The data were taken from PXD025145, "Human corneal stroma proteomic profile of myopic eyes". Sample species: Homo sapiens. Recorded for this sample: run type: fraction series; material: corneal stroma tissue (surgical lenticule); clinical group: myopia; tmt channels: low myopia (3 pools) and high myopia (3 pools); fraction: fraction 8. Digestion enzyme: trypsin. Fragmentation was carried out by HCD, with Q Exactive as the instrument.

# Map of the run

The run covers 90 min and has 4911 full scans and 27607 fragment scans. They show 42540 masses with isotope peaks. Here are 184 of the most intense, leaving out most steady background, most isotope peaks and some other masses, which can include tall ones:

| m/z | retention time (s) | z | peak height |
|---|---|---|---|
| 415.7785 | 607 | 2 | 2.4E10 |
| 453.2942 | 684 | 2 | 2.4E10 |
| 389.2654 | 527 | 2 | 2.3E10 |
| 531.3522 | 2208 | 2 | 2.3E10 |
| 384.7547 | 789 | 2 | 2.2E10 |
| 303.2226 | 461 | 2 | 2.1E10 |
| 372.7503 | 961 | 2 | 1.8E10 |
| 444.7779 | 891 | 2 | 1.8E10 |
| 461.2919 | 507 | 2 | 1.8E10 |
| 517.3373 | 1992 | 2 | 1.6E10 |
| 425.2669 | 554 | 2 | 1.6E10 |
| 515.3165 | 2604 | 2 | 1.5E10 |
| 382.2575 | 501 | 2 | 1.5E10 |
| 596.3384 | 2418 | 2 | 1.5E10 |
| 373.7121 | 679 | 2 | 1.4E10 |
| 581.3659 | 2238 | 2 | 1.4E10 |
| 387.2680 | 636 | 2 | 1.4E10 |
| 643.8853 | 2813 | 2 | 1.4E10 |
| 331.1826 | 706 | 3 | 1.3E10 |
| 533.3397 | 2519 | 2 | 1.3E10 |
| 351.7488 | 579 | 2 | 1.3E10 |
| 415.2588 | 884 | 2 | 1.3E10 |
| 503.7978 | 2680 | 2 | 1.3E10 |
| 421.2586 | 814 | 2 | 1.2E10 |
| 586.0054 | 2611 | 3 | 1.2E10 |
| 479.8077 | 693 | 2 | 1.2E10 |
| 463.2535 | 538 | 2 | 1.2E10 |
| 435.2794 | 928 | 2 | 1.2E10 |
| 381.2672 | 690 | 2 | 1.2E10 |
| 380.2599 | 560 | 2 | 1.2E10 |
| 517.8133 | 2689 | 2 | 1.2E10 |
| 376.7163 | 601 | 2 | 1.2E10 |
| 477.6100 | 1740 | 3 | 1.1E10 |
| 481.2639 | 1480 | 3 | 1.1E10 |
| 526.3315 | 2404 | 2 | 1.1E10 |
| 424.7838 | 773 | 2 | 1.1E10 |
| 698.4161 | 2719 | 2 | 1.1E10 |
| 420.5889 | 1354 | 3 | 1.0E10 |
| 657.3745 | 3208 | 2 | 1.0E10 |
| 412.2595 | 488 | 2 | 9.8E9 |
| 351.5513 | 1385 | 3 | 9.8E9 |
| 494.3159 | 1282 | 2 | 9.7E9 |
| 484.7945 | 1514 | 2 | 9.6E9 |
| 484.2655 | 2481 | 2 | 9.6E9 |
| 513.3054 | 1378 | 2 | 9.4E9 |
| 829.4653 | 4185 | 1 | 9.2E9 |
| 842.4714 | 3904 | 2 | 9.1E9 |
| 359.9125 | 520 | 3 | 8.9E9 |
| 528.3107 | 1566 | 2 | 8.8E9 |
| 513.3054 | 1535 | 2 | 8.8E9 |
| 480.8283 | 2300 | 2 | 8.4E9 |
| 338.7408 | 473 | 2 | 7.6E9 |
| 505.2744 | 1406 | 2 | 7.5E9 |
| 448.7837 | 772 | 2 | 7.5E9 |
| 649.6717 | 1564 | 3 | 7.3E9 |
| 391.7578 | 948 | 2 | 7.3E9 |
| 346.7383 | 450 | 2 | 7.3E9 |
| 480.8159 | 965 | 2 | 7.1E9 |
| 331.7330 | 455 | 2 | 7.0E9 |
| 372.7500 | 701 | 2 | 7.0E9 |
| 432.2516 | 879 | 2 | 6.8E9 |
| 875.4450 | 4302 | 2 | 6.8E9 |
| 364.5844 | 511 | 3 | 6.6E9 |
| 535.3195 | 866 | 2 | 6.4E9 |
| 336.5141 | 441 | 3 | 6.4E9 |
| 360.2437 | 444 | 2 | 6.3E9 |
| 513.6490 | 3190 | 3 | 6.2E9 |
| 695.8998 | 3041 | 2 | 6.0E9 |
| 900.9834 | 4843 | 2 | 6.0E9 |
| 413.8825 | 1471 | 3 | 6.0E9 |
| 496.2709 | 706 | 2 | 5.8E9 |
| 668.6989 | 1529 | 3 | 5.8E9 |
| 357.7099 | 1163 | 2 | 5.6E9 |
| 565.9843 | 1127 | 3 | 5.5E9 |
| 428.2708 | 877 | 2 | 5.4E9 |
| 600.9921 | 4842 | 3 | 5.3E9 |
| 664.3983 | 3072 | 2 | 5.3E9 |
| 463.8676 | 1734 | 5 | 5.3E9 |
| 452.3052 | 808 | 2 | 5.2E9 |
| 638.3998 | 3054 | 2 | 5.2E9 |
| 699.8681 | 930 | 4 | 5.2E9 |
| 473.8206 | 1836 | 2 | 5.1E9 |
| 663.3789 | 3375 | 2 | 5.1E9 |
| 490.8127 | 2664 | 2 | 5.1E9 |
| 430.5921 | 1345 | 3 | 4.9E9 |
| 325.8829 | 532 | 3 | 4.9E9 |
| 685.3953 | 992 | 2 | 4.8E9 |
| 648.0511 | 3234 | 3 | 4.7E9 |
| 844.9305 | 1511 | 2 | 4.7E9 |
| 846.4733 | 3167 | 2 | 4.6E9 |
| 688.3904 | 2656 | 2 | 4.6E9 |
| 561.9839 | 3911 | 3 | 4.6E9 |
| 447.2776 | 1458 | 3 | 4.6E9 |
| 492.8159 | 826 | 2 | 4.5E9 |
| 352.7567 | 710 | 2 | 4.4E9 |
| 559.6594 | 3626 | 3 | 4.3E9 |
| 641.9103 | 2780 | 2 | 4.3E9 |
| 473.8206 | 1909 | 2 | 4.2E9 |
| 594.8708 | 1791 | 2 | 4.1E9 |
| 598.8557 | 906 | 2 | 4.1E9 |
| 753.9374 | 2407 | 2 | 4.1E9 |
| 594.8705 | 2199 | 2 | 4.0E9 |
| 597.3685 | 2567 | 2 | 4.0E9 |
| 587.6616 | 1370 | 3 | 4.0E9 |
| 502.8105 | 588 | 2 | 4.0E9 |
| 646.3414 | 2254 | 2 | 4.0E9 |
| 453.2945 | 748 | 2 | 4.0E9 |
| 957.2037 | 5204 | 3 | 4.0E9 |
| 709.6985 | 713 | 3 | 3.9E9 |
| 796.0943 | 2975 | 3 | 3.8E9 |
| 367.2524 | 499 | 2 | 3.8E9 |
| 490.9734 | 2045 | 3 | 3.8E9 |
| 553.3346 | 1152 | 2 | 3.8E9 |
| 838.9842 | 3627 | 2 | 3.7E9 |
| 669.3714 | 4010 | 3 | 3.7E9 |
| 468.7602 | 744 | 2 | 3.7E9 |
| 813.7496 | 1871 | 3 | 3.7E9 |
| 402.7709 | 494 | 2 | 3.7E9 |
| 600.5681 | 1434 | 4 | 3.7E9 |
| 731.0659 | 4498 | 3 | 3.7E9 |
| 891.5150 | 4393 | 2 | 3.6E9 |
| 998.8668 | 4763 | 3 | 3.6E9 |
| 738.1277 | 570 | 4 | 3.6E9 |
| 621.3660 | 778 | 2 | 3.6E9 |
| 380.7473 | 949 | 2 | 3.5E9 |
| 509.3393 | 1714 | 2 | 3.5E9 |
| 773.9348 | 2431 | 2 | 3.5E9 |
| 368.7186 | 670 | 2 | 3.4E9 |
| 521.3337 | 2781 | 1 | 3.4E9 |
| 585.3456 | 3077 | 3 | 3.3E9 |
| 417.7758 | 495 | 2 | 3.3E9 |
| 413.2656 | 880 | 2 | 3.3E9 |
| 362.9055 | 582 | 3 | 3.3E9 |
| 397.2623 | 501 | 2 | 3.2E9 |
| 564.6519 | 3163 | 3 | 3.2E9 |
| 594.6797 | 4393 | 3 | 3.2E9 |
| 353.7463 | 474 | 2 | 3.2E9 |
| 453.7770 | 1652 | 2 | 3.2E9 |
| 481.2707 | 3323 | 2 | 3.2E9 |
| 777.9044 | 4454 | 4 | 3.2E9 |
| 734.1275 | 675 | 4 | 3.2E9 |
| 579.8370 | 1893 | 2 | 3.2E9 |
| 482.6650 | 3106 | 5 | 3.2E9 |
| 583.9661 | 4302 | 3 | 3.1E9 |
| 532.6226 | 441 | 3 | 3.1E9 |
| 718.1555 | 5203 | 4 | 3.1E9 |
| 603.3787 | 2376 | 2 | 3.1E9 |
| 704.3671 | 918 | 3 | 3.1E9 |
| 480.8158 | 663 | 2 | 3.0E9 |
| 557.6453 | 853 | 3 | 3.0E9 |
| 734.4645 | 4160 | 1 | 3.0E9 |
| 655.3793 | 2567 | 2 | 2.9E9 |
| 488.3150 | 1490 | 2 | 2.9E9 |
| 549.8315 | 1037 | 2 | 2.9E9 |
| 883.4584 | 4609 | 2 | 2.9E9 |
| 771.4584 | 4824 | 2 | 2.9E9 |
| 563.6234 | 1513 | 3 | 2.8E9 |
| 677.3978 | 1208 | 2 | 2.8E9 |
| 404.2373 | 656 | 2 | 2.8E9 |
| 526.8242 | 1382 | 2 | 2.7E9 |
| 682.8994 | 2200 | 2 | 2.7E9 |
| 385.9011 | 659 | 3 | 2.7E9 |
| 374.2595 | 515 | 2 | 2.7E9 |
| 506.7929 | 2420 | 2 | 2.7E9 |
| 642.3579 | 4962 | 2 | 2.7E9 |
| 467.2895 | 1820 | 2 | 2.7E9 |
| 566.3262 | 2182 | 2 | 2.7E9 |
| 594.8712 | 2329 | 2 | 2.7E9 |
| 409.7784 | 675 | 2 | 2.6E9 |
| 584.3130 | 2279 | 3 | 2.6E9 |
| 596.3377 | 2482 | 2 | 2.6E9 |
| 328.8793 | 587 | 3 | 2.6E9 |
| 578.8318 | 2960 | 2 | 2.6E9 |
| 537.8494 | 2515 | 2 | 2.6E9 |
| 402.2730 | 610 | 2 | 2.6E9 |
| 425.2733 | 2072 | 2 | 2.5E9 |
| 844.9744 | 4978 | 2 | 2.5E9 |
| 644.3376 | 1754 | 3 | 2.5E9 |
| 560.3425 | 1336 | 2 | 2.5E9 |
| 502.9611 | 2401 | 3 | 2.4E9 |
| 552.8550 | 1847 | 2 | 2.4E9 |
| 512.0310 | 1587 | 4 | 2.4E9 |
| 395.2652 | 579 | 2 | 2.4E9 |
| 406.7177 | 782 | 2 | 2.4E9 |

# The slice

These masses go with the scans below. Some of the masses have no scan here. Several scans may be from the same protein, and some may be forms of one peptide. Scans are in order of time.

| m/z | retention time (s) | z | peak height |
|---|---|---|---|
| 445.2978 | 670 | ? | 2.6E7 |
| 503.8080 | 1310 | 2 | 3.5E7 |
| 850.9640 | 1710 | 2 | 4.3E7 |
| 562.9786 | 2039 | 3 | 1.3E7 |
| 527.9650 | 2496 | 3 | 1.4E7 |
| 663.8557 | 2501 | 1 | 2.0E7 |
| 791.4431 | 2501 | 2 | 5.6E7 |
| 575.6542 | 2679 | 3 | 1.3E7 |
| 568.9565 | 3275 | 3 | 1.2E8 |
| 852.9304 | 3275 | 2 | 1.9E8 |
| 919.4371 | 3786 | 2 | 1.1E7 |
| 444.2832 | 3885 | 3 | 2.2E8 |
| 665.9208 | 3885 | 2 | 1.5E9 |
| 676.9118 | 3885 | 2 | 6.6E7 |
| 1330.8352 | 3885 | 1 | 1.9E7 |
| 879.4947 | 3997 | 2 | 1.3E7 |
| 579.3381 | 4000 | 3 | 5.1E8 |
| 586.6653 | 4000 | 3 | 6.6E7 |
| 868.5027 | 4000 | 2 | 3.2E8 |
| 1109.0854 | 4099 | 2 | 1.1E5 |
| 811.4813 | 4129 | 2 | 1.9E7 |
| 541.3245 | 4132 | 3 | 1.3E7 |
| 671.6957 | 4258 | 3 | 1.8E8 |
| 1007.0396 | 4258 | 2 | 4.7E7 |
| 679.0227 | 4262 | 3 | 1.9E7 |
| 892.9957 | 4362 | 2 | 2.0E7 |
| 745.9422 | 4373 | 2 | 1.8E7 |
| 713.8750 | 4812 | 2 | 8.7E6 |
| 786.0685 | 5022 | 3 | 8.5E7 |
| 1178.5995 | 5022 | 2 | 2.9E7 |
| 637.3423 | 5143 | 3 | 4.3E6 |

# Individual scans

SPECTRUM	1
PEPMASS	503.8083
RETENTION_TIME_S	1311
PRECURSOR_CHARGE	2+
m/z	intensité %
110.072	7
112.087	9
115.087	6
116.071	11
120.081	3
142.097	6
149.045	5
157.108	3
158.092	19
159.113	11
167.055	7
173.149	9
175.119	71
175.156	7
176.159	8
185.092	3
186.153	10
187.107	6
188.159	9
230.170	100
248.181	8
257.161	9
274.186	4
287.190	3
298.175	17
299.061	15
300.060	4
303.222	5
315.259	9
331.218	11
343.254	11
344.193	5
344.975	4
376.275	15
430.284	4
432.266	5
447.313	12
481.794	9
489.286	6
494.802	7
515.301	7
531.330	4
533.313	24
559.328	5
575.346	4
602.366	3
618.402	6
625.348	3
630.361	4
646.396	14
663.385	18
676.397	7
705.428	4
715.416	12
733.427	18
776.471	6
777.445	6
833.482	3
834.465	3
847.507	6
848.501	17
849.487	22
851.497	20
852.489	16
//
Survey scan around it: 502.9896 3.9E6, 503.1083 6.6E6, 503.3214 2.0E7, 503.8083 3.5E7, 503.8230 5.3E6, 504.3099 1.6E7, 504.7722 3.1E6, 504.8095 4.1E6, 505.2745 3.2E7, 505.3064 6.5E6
Assigned peaks:
- 112.087: immonium R-NH3
- 157.108: y1-H2O
- 158.092: y1-NH3
- 175.119: y1
- 230.170: tag ion
- 257.161: y2-NH3
- 274.186: y2
- 303.222: a1
- 331.218: b1
- 344.193: y3-NH3
- 432.266: b2
- 494.802: precursor-H2O 2+
- 515.301: b3-H2O
- 533.313: b3
- 575.346: y5
- 618.402: a4
- 646.396: b4
- 676.397: y6
- 715.416: b5-H2O
- 733.427: b5
Top hit: (tmt)-TTTLSVR, very high
Protein: Collagen alpha-1(XII) chain (COL12A1, Q99715)

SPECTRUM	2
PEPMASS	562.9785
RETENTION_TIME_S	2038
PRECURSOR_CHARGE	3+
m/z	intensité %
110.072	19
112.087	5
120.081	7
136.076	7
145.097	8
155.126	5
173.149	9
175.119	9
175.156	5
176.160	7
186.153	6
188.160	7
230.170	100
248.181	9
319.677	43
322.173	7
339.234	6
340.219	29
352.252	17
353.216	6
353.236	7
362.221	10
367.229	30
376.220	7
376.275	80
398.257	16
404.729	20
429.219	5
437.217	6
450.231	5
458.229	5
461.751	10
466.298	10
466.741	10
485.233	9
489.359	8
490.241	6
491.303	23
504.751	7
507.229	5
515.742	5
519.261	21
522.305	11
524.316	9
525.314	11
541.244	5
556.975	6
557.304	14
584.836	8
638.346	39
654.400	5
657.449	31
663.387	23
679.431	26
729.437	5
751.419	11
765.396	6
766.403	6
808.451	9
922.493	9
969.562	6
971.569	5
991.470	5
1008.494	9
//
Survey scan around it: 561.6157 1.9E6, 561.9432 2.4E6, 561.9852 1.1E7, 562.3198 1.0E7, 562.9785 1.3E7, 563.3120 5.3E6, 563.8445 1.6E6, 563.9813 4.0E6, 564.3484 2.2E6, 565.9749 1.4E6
Assigned peaks: nothing assigned
Top hit: none found

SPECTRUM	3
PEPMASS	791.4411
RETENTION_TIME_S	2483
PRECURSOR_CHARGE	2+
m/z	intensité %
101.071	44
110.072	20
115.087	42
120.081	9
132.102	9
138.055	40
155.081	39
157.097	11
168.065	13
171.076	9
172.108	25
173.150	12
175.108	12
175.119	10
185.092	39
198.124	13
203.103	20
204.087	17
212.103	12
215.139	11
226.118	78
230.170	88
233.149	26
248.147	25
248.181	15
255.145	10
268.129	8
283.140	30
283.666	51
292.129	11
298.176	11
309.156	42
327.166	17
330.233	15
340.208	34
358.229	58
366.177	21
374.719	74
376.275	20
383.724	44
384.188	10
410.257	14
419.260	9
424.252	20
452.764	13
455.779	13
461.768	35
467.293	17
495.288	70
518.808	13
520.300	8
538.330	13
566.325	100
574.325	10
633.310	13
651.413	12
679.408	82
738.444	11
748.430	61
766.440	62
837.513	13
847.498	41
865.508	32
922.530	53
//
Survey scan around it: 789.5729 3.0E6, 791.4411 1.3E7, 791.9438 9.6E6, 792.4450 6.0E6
Assigned peaks:
- 101.071: immonium Q
- 110.072: immonium H
- 132.102: y1
- 155.081: GP internal
- 157.097: VG internal
- 175.108: TT-CO internal
- 185.092: TT-H2O internal
- 198.124: PQ-CO internal
- 203.103: TT internal
- 215.139: y2-H2O
- 226.118: PQ internal
- 230.170: tag ion
- 233.149: y2
- 283.140: GPQ internal
- 309.156: PQT-H2O internal
- 327.166: PQT internal
- 330.233: a1
- 358.229: b1
- 384.188: GPQT internal
- 424.252: b6-H2O 2+
- 452.764: b7-H2O 2+
- 461.768: b7 2+
- 467.293: a2
- 495.288: b2
- 538.330: a3
- 566.325: b3
- 574.325: b9 2+
- 651.413: a4
- 679.408: b4
- 738.444: a5
- 748.430: b5-H2O
- 766.440: b5
- 837.513: a6
- 847.498: b6-H2O
- 865.508: b6
- 922.530: b7
Top hit: (tmt)-QHALSVGPQTTTL, very high
Protein: Collagen alpha-1(XII) chain (COL12A1, Q99715)

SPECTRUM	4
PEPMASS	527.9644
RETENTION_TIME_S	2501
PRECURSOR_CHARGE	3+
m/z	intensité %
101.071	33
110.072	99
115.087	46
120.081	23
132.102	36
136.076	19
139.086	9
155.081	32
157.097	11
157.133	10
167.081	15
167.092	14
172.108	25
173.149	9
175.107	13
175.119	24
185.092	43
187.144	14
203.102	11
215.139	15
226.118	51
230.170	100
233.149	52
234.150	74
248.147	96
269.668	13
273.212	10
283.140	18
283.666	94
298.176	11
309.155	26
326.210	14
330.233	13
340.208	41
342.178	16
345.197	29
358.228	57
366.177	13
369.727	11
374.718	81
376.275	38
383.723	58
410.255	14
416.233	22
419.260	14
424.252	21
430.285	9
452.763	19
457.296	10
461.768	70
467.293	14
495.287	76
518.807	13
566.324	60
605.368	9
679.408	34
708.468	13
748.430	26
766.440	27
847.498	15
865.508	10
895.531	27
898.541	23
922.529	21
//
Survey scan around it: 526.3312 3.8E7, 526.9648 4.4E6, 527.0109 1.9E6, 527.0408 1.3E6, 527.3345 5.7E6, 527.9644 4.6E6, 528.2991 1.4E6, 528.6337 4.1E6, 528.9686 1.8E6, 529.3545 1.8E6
Same neutral mass as scan 3, in a different charge state and at about the same time. The peaks in common include scan 3's b3, b4, b5, b6, b7, b7 2+, y1 and y2.
Assigned peaks:
- 101.071: immonium Q
- 110.072: immonium H
- 132.102: y1
- 155.081: GP internal
- 157.097: VG internal
- 175.107: TT-CO internal
- 185.092: TT-H2O internal
- 203.102: TT internal
- 215.139: y2-H2O
- 226.118: PQ internal
- 230.170: tag ion
- 233.149: y2
- 248.147: b2 2+
- 283.140: GPQ internal
- 283.666: b3 2+
- 330.233: a1
- 340.208: b4 2+
- 358.228: b1
- 374.718: b5-H2O 2+
- 383.723: b5 2+
- 424.252: b6-H2O 2+
- 452.763: b7-H2O 2+
- 461.768: b7 2+
- 467.293: a2
- 495.287: b2
- 566.324: b3
- 679.408: b4
- 748.430: b5-H2O
- 766.440: b5
- 847.498: b6-H2O
- 865.508: b6
- 922.529: b7
Top hit: (tmt)-QHALSVGPQTTTL, very high
Protein: Collagen alpha-1(XII) chain (COL12A1, Q99715)

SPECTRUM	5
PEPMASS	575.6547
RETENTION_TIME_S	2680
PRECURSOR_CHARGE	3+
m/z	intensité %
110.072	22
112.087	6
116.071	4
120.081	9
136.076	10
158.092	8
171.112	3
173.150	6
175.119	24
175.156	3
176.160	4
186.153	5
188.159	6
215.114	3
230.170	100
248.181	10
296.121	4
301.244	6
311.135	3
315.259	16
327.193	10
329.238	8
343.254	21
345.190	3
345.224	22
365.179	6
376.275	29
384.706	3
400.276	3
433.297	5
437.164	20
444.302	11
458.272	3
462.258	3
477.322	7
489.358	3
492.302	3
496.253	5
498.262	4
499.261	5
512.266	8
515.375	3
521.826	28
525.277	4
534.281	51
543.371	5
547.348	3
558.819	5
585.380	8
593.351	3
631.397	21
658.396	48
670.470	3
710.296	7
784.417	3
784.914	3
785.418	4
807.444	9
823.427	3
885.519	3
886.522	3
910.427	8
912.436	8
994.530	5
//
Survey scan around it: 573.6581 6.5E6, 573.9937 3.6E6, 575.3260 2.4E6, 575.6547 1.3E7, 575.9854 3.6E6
Assigned peaks:
- 230.170: tag ion
- 315.259: a1
- 343.254: b1
- 376.275: y1
- 384.706: y5 2+
- 437.164: PTTD(na) internal
- 444.302: b2
- 477.322: y2
- 515.375: a3
- 525.277: y8-H2O 2+
- 534.281: y8 2+
- 543.371: b3
- 631.397: y4
- 658.396: b4
Top hit: (tmt)-ITVDPTTDGPTK(tmt) and a sodium ion in place of a proton (+21.982 Da), position not fixed by the fragments, high
Protein: Collagen alpha-1(XII) chain (COL12A1, Q99715)

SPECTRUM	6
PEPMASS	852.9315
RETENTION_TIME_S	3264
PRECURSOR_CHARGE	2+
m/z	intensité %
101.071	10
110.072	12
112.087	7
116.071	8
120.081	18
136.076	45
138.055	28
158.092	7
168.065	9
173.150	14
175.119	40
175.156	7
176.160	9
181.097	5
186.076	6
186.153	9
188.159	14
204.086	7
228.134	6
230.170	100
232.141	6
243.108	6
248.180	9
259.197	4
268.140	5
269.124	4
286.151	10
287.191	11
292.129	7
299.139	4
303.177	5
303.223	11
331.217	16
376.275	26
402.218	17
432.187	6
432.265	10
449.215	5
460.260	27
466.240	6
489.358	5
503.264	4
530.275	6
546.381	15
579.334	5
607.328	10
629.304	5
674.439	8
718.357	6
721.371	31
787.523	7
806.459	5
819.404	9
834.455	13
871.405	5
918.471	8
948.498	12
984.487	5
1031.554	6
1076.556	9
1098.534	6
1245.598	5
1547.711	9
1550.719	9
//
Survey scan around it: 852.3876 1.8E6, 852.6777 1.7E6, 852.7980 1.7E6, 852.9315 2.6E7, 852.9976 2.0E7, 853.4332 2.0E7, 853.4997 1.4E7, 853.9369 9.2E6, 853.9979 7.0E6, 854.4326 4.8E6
Assigned peaks:
- 101.071: immonium Q
- 112.087: immonium R-NH3
- 120.081: immonium F
- 136.076: immonium Y
- 158.092: y1-NH3
- 175.119: y1
- 228.134: NL internal
- 230.170: tag ion
- 243.108: NQ internal
- 286.151: y2-NH3
- 292.129: QY internal
- 303.177: y2
- 303.223: a1
- 331.217: b1
- 432.265: a2
- 449.215: y3-NH3
- 460.260: b2
- 466.240: y3
- 579.334: a3
- 607.328: b3
- 629.304: y4
- 721.371: b4
- 806.459: a5
- 834.455: b5
- 871.405: y6
- 948.498: b6
- 984.487: y7
- 1076.556: b7
- 1098.534: y8
- 1245.598: y9
Top hit: (tmt)-TEFNLNQYYQR, very high
Protein: Collagen alpha-1(XII) chain (COL12A1, Q99715)

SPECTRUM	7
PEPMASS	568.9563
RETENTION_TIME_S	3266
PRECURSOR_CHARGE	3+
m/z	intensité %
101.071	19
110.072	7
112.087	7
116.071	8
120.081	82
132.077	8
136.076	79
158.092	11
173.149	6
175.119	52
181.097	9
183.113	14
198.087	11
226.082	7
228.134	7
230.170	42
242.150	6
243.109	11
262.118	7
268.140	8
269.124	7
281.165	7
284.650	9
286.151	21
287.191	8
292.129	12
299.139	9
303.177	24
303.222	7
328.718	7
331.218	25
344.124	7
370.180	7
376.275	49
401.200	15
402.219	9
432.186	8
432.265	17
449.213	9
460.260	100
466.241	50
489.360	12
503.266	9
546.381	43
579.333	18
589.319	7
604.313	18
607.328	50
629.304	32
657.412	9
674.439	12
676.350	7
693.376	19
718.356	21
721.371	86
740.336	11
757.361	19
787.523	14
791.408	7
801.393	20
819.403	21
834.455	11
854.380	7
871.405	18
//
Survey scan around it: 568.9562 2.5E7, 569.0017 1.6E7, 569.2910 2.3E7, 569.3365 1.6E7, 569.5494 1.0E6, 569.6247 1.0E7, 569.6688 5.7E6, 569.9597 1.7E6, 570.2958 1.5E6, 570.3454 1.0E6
The same neutral mass as scan 6, in a different charge state and at about the same time. Recurring here: that scan's b3, b4, b5, y1, y2, y3, y4 and y6.
Assigned peaks:
- 101.071: immonium Q
- 112.087: immonium R-NH3
- 120.081: immonium F
- 136.076: immonium Y
- 158.092: y1-NH3
- 175.119: y1
- 228.134: NL internal
- 230.170: tag ion
- 243.109: NQ internal
- 262.118: FN internal
- 286.151: y2-NH3
- 292.129: QY internal
- 303.177: y2
- 303.222: a1
- 331.218: b1
- 432.265: a2
- 449.213: y3-NH3
- 460.260: b2
- 466.241: y3
- 579.333: a3
- 589.319: b3-H2O
- 607.328: b3
- 629.304: y4
- 693.376: a4
- 721.371: b4
- 740.336: y5-NH3
- 757.361: y5
- 834.455: b5
- 854.380: y6-NH3
- 871.405: y6
Top hit: (tmt)-TEFNLNQYYQR, very high
Protein: Collagen alpha-1(XII) chain (COL12A1, Q99715)

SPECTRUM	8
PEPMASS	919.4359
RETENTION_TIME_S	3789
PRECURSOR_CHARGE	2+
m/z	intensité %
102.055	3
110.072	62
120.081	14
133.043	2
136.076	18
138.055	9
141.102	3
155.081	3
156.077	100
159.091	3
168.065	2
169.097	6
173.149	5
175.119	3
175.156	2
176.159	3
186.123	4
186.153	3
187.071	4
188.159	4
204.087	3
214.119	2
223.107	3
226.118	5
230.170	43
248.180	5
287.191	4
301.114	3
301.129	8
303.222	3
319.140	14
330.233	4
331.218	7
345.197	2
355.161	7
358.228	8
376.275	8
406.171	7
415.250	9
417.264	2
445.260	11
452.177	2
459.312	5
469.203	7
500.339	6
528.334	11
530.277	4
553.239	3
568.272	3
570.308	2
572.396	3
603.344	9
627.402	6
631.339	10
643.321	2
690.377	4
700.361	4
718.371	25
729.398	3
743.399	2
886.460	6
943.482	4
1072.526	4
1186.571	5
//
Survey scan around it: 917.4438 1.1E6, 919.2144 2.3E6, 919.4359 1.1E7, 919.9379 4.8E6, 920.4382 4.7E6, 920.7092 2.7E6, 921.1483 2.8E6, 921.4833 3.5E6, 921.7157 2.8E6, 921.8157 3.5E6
Assigned peaks:
- 102.055: immonium E
- 110.072: immonium H
- 120.081: immonium F
- 136.076: immonium Y
- 141.102: PA-CO internal
- 156.077: y1
- 159.091: immonium W
- 169.097: PA internal
- 186.123: NV-CO internal
- 187.071: GE internal
- 214.119: NV internal
- 226.118: PAG internal
- 230.170: tag ion
- 301.114: GEN internal
- 301.129: y2-H2O
- 303.222: a1
- 319.140: y2
- 331.218: b1
- 355.161: PAGE internal
- 406.171: y3
- 417.264: a2
- 445.260: b2
- 469.203: PAGEN internal
- 553.239: y4
- 568.272: PAGENV internal
- 603.344: a3
- 631.339: b3
- 690.377: a4
- 700.361: b4-H2O
- 718.371: b4
- 886.460: b6
- 943.482: b7
- 1072.526: b8
- 1186.571: b9
Top hit: (tmt)-TNWSPAGENVFSYH, very high
Protein: Collagen alpha-1(XII) chain (COL12A1, Q99715)

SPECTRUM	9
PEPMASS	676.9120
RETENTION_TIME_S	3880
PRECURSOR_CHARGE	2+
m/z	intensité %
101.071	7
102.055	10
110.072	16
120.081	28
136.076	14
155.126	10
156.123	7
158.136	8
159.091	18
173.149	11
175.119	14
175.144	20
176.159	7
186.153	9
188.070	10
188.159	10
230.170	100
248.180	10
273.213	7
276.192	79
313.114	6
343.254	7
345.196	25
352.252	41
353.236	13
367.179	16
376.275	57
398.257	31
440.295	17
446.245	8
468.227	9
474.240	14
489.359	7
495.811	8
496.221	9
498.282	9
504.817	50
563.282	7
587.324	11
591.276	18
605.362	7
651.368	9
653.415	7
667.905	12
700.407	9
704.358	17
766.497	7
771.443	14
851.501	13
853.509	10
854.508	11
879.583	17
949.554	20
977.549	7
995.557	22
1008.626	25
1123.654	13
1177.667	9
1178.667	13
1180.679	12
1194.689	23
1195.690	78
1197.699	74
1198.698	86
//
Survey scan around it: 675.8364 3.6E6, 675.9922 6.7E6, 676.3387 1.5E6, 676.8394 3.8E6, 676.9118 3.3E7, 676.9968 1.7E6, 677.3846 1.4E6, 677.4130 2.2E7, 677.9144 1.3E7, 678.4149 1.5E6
Assigned peaks: nothing assigned
Top hit: unknown

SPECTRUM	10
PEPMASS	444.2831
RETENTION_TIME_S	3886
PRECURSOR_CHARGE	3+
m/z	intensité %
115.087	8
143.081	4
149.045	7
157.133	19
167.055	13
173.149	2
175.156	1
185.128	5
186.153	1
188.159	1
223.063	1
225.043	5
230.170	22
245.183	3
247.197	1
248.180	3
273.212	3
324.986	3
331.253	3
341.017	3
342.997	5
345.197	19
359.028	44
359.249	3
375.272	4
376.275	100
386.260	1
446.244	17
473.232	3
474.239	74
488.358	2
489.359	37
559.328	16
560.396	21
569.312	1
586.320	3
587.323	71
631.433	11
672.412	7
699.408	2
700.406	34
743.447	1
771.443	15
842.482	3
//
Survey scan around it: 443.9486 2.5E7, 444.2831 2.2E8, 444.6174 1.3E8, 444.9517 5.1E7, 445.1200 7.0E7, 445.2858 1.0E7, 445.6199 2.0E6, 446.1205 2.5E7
Assigned peaks:
- 115.087: AA-CO internal
- 143.081: AA internal
- 157.133: LA-CO internal
- 185.128: LA internal
- 230.170: tag ion
- 245.183: y2 2+
- 345.197: b1
- 359.249: y1-NH3
- 376.275: y1
- 446.244: a2
- 474.239: b2
- 489.359: y2
- 559.328: a3
- 560.396: y3
- 569.312: b3-H2O
- 587.323: b3
- 631.433: y4
- 672.412: a4
- 700.406: b4
- 743.447: a5
- 771.443: b5
- 842.482: b6
Top hit: (tmt)-DELLAAIK(tmt), very high
Protein: Collagen alpha-1(XII) chain (COL12A1, Q99715)

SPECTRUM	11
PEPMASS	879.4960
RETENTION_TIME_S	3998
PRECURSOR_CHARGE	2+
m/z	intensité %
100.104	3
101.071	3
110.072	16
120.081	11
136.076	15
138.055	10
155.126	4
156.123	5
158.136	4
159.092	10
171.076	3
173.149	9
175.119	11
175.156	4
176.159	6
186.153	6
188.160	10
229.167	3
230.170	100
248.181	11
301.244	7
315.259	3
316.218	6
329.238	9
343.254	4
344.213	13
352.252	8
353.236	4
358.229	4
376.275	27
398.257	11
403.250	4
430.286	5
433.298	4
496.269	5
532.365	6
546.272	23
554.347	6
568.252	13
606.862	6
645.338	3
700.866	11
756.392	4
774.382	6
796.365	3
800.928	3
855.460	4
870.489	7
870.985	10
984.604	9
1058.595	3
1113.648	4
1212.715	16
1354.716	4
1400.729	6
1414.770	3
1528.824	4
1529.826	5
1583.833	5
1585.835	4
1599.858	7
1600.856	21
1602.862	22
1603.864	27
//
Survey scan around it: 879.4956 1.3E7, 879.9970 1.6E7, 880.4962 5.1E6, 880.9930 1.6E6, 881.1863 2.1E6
Assigned peaks:
- 120.081: immonium F
- 230.170: tag ion
- 316.218: a1
- 344.213: b1
- 376.275: y1
- 403.250: a2
- 532.365: y3
- 546.272: b3
- 606.862: y9 2+
- 645.338: b4
- 796.365: b5
- 870.489: precursor-H2O 2+
- 870.985: precursor-NH3 2+
- 1113.648: y8
- 1212.715: y9
- 1414.770: y11
Top hit: (tmt)-NSDVEIFAVGVK(tmt) plus a sodium ion in place of a proton (+21.982 Da), site not determined, high
Protein: Collagen alpha-1(XII) chain (COL12A1, Q99715)

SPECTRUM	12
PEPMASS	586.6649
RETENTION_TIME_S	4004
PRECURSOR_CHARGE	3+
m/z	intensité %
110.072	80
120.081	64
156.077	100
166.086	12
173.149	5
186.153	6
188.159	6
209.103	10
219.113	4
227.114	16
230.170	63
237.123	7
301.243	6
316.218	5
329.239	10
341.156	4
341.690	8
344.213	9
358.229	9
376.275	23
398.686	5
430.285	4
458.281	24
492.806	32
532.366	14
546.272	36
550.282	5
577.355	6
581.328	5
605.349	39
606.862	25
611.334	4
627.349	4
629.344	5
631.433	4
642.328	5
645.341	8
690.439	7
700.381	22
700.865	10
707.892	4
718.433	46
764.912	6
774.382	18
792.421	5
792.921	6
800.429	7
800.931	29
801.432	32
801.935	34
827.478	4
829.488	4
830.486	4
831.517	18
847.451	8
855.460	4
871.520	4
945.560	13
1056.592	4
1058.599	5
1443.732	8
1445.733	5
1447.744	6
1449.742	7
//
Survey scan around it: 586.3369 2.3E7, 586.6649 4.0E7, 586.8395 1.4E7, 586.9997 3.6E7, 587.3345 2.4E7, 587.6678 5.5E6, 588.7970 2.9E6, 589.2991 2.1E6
Same neutral mass and time as scan 11, whose b3, b4, y3 and y9 2+ recur. So it is probably the same peptide, though this scan can't settle it alone.
Assigned peaks: nothing assigned
Top hit: unidentified

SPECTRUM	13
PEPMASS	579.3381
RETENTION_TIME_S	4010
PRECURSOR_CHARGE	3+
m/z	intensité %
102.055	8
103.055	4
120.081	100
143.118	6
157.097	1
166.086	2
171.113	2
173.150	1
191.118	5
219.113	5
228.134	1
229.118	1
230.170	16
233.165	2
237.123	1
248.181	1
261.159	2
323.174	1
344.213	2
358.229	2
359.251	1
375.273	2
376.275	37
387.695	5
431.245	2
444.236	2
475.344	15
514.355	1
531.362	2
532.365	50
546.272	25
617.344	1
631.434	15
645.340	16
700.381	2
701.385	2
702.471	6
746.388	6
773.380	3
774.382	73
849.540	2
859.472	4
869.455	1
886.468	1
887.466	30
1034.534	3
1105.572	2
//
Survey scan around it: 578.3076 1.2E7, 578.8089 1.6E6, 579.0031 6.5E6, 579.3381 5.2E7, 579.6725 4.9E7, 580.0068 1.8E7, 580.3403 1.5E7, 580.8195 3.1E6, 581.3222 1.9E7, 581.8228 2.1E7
Relative to scan 11, the neutral mass is about 21.98 Da lighter. Recurring here: scan 11's b1, b3, b4, y1 and y3. Shifted by that mass: that scan's b5 to 774.382.
Assigned peaks:
- 102.055: immonium E
- 120.081: immonium F
- 143.118: AV-CO internal
- 157.097: VG internal
- 171.113: AV internal
- 191.118: FA-CO internal
- 219.113: FA internal
- 228.134: AVG internal
- 229.118: VE internal
- 230.170: tag ion
- 233.165: IF-CO internal
- 261.159: IF internal
- 344.213: b1
- 359.251: y1-NH3
- 376.275: y1
- 431.245: b2
- 475.344: y2
- 514.355: y3-H2O
- 532.365: y3
- 546.272: b3
- 617.344: a4
- 631.434: y4
- 645.340: b4
- 702.471: y5
- 746.388: a5
- 774.382: b5
- 849.540: y6
- 859.472: a6
- 869.455: b6-H2O
- 887.466: b6
- 1034.534: b7
- 1105.572: b8
Top hit: (tmt)-NSDVEIFAVGVK(tmt), very high
Protein: Collagen alpha-1(XII) chain (COL12A1, Q99715)

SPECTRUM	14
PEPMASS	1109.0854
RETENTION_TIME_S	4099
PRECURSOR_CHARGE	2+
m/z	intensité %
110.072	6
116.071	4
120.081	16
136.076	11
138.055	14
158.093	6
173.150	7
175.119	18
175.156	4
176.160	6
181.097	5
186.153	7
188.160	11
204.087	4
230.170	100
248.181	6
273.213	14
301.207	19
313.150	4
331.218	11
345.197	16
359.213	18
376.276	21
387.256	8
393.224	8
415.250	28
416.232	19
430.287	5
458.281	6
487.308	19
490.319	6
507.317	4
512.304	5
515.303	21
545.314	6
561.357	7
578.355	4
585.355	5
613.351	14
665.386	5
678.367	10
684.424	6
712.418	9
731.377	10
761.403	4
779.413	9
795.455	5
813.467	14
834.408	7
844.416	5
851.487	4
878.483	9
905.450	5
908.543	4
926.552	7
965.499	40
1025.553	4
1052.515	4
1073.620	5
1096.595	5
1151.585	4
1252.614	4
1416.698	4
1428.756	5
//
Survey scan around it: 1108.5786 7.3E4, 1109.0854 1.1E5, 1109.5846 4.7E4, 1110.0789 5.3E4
Assigned peaks:
- 136.076: immonium Y
- 230.170: tag ion
- 345.197: b1
- 376.276: y1
- 430.287: a2
- 458.281: b2
- 507.317: y2
- 545.314: b3
- 578.355: y3
- 665.386: y4
- 731.377: b5
- 851.487: y6
Top hit: (tmt)-DLSADTEYQISVSAMK(tmt) as its M+1 isotope, high
Protein: Collagen alpha-1(XII) chain (COL12A1, Q99715)

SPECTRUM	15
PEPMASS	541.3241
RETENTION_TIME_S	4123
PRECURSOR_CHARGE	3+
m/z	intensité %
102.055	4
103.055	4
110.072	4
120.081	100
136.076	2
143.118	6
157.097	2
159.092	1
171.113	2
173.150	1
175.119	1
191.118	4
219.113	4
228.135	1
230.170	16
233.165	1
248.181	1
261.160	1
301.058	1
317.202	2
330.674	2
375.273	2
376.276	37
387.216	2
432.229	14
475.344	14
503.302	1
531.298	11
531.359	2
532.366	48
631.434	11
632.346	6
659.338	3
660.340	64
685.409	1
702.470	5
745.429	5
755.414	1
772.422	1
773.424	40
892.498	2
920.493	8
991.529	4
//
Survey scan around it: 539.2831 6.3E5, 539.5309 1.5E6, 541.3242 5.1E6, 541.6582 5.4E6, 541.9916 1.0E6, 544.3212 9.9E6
Against scan 13, the neutral mass is about 114.04 Da lighter. The peaks in common include scan 13's y1, y2, y3, y4 and y5. Moved by the same mass: scan 13's b2 to 317.202 (b1 here), b3 to 432.229 (b2 here), b4 to 531.298 (b3 here), b5 to 660.340 (b4 here), b6 to 773.424 (b5 here).
Assigned peaks:
- 102.055: immonium E
- 120.081: immonium F
- 143.118: AV-CO internal
- 157.097: VG internal
- 171.113: AV internal
- 191.118: FA-CO internal
- 219.113: FA internal
- 228.135: AVG internal
- 230.170: tag ion
- 233.165: IF-CO internal
- 261.160: IF internal
- 317.202: b1
- 376.276: y1
- 432.229: b2
- 475.344: y2
- 503.302: a3
- 531.298: b3
- 532.366: y3
- 631.434: y4
- 632.346: a4
- 660.340: b4
- 702.470: y5
- 745.429: a5
- 755.414: b5-H2O
- 773.424: b5
- 892.498: a6
- 920.493: b6
- 991.529: b7
Top hit: (tmt)-SDVEIFAVGVK(tmt), very high
Protein: Collagen alpha-1(XII) chain (COL12A1, Q99715)

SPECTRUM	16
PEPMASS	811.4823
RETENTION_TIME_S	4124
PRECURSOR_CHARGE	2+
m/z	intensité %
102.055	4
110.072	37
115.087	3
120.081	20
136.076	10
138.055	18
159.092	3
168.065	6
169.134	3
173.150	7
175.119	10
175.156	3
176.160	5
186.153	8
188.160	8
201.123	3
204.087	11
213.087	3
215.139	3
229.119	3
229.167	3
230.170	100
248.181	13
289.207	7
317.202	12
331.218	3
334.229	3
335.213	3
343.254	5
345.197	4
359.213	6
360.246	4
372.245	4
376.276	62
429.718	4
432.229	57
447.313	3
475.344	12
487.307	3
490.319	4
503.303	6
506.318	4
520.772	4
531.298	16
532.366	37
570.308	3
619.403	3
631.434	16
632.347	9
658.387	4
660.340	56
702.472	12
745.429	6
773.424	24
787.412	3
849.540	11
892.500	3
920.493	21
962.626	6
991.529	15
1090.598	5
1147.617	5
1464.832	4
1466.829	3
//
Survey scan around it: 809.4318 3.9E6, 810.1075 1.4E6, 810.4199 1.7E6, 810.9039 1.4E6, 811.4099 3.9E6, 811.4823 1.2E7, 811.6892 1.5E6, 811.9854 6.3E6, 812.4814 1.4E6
Same neutral mass as scan 15, in a different charge state and at about the same time. The peaks in common include scan 15's b5, b6, b7, y1, y2, y3, y4 and y5.
Assigned peaks:
- 102.055: immonium E
- 120.081: immonium F
- 201.123: VE-CO internal
- 229.119: VE internal
- 230.170: tag ion
- 289.207: a1
- 317.202: b1
- 376.276: y1
- 432.229: b2
- 475.344: y2
- 503.303: a3
- 531.298: b3
- 532.366: y3
- 631.434: y4
- 632.347: a4
- 660.340: b4
- 702.472: y5
- 745.429: a5
- 773.424: b5
- 849.540: y6
- 892.500: a6
- 920.493: b6
- 962.626: y7
- 991.529: b7
- 1090.598: b8
- 1147.617: b9
Top hit: (tmt)-SDVEIFAVGVK(tmt), very high
Protein: Collagen alpha-1(XII) chain (COL12A1, Q99715)

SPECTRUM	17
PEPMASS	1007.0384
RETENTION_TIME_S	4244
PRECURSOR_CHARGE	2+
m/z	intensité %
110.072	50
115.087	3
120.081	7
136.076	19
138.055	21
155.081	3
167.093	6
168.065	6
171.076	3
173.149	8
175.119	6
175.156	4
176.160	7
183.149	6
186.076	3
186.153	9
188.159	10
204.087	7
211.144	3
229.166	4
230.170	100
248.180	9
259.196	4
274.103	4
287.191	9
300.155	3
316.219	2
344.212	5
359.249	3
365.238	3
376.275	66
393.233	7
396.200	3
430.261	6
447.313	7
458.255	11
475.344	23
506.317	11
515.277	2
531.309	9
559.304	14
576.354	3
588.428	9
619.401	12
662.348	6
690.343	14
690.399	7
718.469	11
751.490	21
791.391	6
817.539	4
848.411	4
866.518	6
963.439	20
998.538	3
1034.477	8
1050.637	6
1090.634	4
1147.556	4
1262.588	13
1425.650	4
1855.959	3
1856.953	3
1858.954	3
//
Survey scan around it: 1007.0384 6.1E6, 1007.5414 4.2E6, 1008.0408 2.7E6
Assigned peaks:
- 136.076: immonium Y
- 230.170: tag ion
- 259.196: a1
- 274.103: TGD internal
- 287.191: b1
- 300.155: DAI internal
- 316.219: a2
- 344.212: b2
- 359.249: y1-NH3
- 376.275: y1
- 430.261: a3
- 458.255: b3
- 475.344: y2
- 531.309: a4
- 559.304: b4
- 588.428: y3
- 662.348: a5
- 690.343: b5
- 751.490: y4
- 791.391: b6
- 848.411: b7
- 866.518: y5
- 963.439: b8
- 1034.477: b9
- 1050.637: y7
- 1147.556: b10
- 1262.588: b11
- 1425.650: b12
Top hit: (tmt)-GGNTMTGDAIDYLVK(tmt), very high
Protein: Collagen alpha-1(XII) chain (COL12A1, Q99715)

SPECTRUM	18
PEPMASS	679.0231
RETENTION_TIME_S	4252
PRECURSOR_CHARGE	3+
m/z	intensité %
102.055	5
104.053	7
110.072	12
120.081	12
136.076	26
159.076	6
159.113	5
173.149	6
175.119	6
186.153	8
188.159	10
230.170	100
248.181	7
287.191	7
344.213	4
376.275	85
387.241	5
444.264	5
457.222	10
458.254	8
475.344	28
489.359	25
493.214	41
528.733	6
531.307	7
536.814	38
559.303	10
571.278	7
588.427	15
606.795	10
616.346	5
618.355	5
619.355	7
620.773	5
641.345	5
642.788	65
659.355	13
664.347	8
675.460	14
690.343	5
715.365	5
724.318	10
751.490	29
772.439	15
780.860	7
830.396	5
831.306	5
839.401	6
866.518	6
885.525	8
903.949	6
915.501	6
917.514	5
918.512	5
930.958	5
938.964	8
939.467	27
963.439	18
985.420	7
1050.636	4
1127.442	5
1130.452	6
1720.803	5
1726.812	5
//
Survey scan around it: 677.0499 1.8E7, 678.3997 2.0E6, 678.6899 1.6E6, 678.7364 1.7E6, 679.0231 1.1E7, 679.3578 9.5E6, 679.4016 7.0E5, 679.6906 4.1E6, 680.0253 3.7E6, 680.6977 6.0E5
Against scan 17, the neutral mass is about 21.99 Da heavier. Shared peaks include that scan's b4, b5, y1, y2, y3, y4, y5 and y7. Shifted by that mass: that scan's b8 to 985.420.
Assigned peaks:
- 104.053: immonium M
- 136.076: immonium Y
- 230.170: tag ion
- 287.191: b1
- 344.213: b2
- 376.275: y1
- 458.254: b3
- 475.344: y2
- 531.307: a4
- 559.303: b4
- 588.427: y3
- 690.343: b5
- 751.490: y4
- 830.396: b7-H2O
- 866.518: y5
- 985.420: b8
- 1050.636: y7
Top hit: (tmt)-GGNTMTGDAIDYLVK(tmt) with a sodium ion in place of a proton (+21.982 Da) (unlocalised), high
Protein: Collagen alpha-1(XII) chain (COL12A1, Q99715)

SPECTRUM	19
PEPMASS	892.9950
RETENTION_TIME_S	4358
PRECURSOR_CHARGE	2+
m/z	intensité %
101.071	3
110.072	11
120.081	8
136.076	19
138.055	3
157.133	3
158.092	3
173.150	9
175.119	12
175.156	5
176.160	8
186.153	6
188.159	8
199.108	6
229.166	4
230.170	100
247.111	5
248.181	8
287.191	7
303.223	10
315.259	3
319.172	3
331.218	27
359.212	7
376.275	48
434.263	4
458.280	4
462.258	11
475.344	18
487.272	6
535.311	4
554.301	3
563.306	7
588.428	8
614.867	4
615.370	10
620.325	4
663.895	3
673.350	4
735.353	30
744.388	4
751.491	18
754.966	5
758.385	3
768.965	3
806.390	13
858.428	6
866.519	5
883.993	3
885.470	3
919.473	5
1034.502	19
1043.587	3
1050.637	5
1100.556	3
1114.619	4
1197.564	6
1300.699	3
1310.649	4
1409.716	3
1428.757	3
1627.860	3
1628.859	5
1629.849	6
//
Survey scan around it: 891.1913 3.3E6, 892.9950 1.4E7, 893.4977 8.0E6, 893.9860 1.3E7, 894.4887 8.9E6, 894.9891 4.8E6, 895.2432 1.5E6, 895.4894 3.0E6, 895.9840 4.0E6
Compared with scan 17, the neutral mass is about 228.09 Da lighter. Recurring here: scan 17's y1, y2, y3, y4, y5 and y7. Shifted by that mass: that scan's b4 to 331.218 (b1 here), b5 to 462.258 (b2 here), b6 to 563.306 (b3 here), b7 to 620.325 (b4 here), b8 to 735.353 (b5 here).
Assigned peaks:
- 136.076: immonium Y
- 230.170: tag ion
- 303.223: a1
- 331.218: b1
- 376.275: y1
- 434.263: a2
- 462.258: b2
- 475.344: y2
- 535.311: a3
- 563.306: b3
- 588.428: y3
- 620.325: b4
- 735.353: b5
- 751.491: y4
- 806.390: b6
- 866.519: y5
- 883.993: precursor-H2O 2+
- 919.473: b7
- 1034.502: b8
- 1050.637: y7
- 1197.564: b9
- 1310.649: b10
- 1409.716: b11
Top hit: (tmt)-TMTGDAIDYLVK(tmt), very high
Protein: Collagen alpha-1(XII) chain (COL12A1, Q99715)

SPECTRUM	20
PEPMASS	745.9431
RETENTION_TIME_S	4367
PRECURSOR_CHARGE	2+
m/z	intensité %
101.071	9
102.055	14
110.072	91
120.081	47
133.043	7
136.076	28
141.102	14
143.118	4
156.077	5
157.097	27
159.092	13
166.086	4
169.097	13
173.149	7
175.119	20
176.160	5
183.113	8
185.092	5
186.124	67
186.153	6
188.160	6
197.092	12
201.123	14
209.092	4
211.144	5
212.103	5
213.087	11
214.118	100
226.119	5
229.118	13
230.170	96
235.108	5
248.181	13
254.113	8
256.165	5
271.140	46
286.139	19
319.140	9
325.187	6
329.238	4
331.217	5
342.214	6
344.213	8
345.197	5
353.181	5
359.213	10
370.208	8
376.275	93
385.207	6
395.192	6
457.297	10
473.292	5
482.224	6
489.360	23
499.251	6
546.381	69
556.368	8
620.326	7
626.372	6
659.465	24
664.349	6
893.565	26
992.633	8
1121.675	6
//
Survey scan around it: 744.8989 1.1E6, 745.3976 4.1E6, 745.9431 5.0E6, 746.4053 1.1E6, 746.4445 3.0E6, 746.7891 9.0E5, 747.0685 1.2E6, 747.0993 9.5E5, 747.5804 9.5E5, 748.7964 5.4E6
Assigned peaks:
- 102.055: immonium E
- 120.081: immonium F
- 157.097: VG internal
- 183.113: SL-H2O internal
- 186.124: a2
- 197.092: b2-NH3
- 201.123: SL internal
- 214.118: b2
- 229.118: VE internal
- 230.170: tag ion
- 235.108: FS internal
- 254.113: b3-NH3
- 256.165: VGV internal
- 271.140: b3
- 286.139: GVE internal
- 342.214: a4
- 353.181: b4-NH3
- 370.208: b4
- 376.275: y1
- 385.207: VGVE internal
- 482.224: b5-NH3
- 489.360: y2
- 499.251: b5
- 546.381: y3
- 659.465: y4
- 893.565: y6
- 992.633: y7
- 1121.675: y8
Top hit: NVGVEVFSLGIK(tmt), very high
Protein: Collagen alpha-1(XII) chain (COL12A1, Q99715)

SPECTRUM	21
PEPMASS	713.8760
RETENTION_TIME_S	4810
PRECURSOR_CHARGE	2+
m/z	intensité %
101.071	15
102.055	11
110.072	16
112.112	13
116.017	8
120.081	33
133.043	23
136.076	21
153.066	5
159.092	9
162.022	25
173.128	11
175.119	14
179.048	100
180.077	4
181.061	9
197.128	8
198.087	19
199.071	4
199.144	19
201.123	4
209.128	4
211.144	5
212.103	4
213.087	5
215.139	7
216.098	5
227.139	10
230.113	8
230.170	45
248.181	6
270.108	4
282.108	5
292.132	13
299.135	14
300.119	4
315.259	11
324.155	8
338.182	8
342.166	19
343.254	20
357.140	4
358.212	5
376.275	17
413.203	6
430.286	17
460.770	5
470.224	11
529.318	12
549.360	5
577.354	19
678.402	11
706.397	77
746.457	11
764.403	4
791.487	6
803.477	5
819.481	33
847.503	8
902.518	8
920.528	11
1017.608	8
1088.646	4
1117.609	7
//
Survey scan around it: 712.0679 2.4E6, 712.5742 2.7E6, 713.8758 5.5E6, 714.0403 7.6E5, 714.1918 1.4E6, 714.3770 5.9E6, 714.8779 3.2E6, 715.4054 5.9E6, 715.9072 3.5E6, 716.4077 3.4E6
Assigned peaks:
- 101.071: immonium Q
- 102.055: immonium E
- 120.081: immonium F
- 133.043: immonium C(cam)
- 173.128: SI-CO internal
- 179.048: y1
- 197.128: LT-H2O internal
- 198.087: QS-H2O internal
- 201.123: SI internal
- 212.103: TQ-H2O internal
- 215.139: LT internal
- 216.098: QS internal
- 230.113: TQ internal
- 230.170: tag ion
- 292.132: y2
- 315.259: a1
- 343.254: b1
- 430.286: b2
- 549.360: a3
- 577.354: b3
- 678.402: a4
- 706.397: b4
- 791.487: a5
- 819.481: b5
- 902.518: b6-H2O
- 920.528: b6
- 1117.609: b8-H2O
Top hit: (tmt)-ISFELTQSIC(cam), very high
Protein: Collagen alpha-1(XII) chain (COL12A1, Q99715)

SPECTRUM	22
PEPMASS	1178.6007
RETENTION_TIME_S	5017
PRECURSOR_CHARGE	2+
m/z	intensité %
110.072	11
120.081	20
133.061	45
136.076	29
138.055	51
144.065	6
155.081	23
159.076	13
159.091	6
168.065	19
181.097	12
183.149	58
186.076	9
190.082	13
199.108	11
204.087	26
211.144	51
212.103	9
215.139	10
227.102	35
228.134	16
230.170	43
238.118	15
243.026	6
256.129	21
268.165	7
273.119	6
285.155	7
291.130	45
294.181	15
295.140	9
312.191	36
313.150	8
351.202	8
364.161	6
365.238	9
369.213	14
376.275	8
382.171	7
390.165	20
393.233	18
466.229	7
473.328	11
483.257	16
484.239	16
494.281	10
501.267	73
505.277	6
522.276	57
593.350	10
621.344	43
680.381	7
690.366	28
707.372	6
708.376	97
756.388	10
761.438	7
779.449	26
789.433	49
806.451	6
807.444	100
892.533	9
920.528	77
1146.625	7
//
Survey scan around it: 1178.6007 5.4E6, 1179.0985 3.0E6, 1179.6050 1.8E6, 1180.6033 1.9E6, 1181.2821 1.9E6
Assigned peaks:
- 120.081: immonium F
- 133.061: y1
- 136.076: immonium Y
- 155.081: GP internal
- 159.076: GT internal
- 181.097: TP-H2O internal
- 183.149: IP-CO internal
- 190.082: y2
- 199.108: TP internal
- 211.144: IP internal
- 212.103: GPG internal
- 215.139: LT internal
- 227.102: PE internal
- 230.170: tag ion
- 238.118: PGT-H2O internal
- 256.129: PGT internal
- 273.119: y3-H2O
- 291.130: y3
- 294.181: TPL-H2O internal
- 312.191: TPL internal
- 313.150: GPGT internal
- 365.238: a1
- 369.213: GTPL internal
- 390.165: PEY internal
- 393.233: b1
- 483.257: y5-H2O
- 484.239: y5-NH3
- 494.281: a2
- 501.267: y5
- 522.276: b2
- 593.350: a3
- 621.344: b3
- 680.381: a4
- 690.366: b4-H2O
- 708.376: b4
- 756.388: y8
- 779.449: a5
- 789.433: b5-H2O
- 807.444: b5
- 892.533: a6
- 920.528: b6
- 1146.625: b8
Top hit: (tmt)-YEVSVIPEYFSGPGTPLTGN, very high
Protein: Collagen alpha-1(XII) chain (COL12A1, Q99715)

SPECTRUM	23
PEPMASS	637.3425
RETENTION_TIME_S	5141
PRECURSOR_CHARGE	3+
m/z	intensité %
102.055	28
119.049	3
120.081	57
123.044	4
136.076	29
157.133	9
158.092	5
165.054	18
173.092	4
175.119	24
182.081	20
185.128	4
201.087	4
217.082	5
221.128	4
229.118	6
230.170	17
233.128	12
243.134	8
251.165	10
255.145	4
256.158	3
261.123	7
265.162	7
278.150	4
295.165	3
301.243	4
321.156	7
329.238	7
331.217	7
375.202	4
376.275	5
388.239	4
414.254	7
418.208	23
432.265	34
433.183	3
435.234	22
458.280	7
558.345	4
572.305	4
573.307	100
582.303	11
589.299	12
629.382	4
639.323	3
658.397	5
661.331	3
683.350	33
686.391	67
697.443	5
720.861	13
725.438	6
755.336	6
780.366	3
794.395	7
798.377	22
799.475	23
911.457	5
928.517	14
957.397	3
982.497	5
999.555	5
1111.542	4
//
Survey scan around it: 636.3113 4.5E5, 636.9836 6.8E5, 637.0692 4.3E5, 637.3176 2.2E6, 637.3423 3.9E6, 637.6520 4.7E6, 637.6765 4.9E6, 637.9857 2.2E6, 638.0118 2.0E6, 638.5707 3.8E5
Assigned peaks:
- 102.055: immonium E
- 120.081: immonium F
- 136.076: immonium Y
- 157.133: AI-CO internal
- 158.092: y1-NH3
- 173.092: EA-CO internal
- 175.119: y1
- 185.128: AI internal
- 201.087: EA internal
- 217.082: N(deam)T internal
- 229.118: DI internal
- 230.170: tag ion
- 233.128: PY-CO internal
- 243.134: IE internal
- 261.123: PY internal
- 301.243: a1
- 321.156: y2-NH3
- 329.238: b1
- 418.208: y3-NH3
- 435.234: y3
- 458.280: b2
- 573.307: b3
- 582.303: y4
- 658.397: a4
- 683.350: y5
- 686.391: b4
- 780.366: y6-H2O
- 798.377: y6
- 799.475: b5
- 911.457: y7
- 928.517: b6
- 982.497: y8
- 999.555: b7
- 1111.542: y9
Top hit: (tmt)-VEDIIEAIN(deam)TFPYR, very high
Protein: Collagen alpha-1(XII) chain (COL12A1, Q99715)

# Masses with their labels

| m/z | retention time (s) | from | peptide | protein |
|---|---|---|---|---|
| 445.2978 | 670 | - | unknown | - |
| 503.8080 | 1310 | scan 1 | (tmt)-TTTLSVR | COL12A1 |
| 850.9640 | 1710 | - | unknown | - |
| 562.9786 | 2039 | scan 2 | unknown | - |
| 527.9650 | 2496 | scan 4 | (tmt)-QHALSVGPQTTTL | COL12A1 |
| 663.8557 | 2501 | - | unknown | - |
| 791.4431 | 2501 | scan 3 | (tmt)-QHALSVGPQTTTL | COL12A1 |
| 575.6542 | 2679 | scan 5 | (tmt)-ITVDPTTDGPTK(tmt) and a sodium ion in place of a proton (+21.982 Da), position not fixed by the fragments | COL12A1 |
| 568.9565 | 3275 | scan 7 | (tmt)-TEFNLNQYYQR | COL12A1 |
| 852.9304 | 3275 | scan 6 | (tmt)-TEFNLNQYYQR | COL12A1 |
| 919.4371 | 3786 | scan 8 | (tmt)-TNWSPAGENVFSYH | COL12A1 |
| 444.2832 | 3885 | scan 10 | (tmt)-DELLAAIK(tmt) | COL12A1 |
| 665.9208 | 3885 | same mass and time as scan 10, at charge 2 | (tmt)-DELLAAIK(tmt) | COL12A1 |
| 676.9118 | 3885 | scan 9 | unknown | - |
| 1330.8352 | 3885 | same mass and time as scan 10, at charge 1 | (tmt)-DELLAAIK(tmt) | COL12A1 |
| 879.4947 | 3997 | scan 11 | (tmt)-NSDVEIFAVGVK(tmt) with a sodium ion in place of a proton (+21.982 Da); the site is not settled | COL12A1 |
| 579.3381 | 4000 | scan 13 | (tmt)-NSDVEIFAVGVK(tmt) | COL12A1 |
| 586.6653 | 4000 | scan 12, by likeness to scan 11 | (tmt)-NSDVEIFAVGVK(tmt) with a sodium ion in place of a proton (+21.982 Da) (unlocalised) | COL12A1 |
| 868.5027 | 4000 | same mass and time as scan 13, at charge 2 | (tmt)-NSDVEIFAVGVK(tmt) | COL12A1 |
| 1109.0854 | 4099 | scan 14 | (tmt)-DLSADTEYQISVSAMK(tmt) as its M+1 isotope | COL12A1 |
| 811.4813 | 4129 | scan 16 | (tmt)-SDVEIFAVGVK(tmt) | COL12A1 |
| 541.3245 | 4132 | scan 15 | (tmt)-SDVEIFAVGVK(tmt) | COL12A1 |
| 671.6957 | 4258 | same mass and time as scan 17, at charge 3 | (tmt)-GGNTMTGDAIDYLVK(tmt) | COL12A1 |
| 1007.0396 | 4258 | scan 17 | (tmt)-GGNTMTGDAIDYLVK(tmt) | COL12A1 |
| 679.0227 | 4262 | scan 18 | (tmt)-GGNTMTGDAIDYLVK(tmt) plus a sodium ion in place of a proton (+21.982 Da), site not determined | COL12A1 |
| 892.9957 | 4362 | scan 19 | (tmt)-TMTGDAIDYLVK(tmt) | COL12A1 |
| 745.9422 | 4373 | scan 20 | NVGVEVFSLGIK(tmt) | COL12A1 |
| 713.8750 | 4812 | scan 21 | (tmt)-ISFELTQSIC(cam) | COL12A1 |
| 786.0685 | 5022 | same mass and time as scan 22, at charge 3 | (tmt)-YEVSVIPEYFSGPGTPLTGN | COL12A1 |
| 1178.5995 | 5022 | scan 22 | (tmt)-YEVSVIPEYFSGPGTPLTGN | COL12A1 |
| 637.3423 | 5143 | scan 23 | (tmt)-VEDIIEAIN(deam)TFPYR | COL12A1 |

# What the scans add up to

- Scans 1, 3, 4, 5, 6, 7, 8, 10, 11, 13, 14, 15, 16, 17, 18, 19, 20, 21, 22 and 23: 15 peptides of Collagen alpha-1(XII) chain (COL12A1, Q99715). These scans cover residues 57-68, 190-208, 214-228, 266-277, 377-408, 500-513, 566-577, 608-617, 650-663 and 788-807 of its 3063 residues.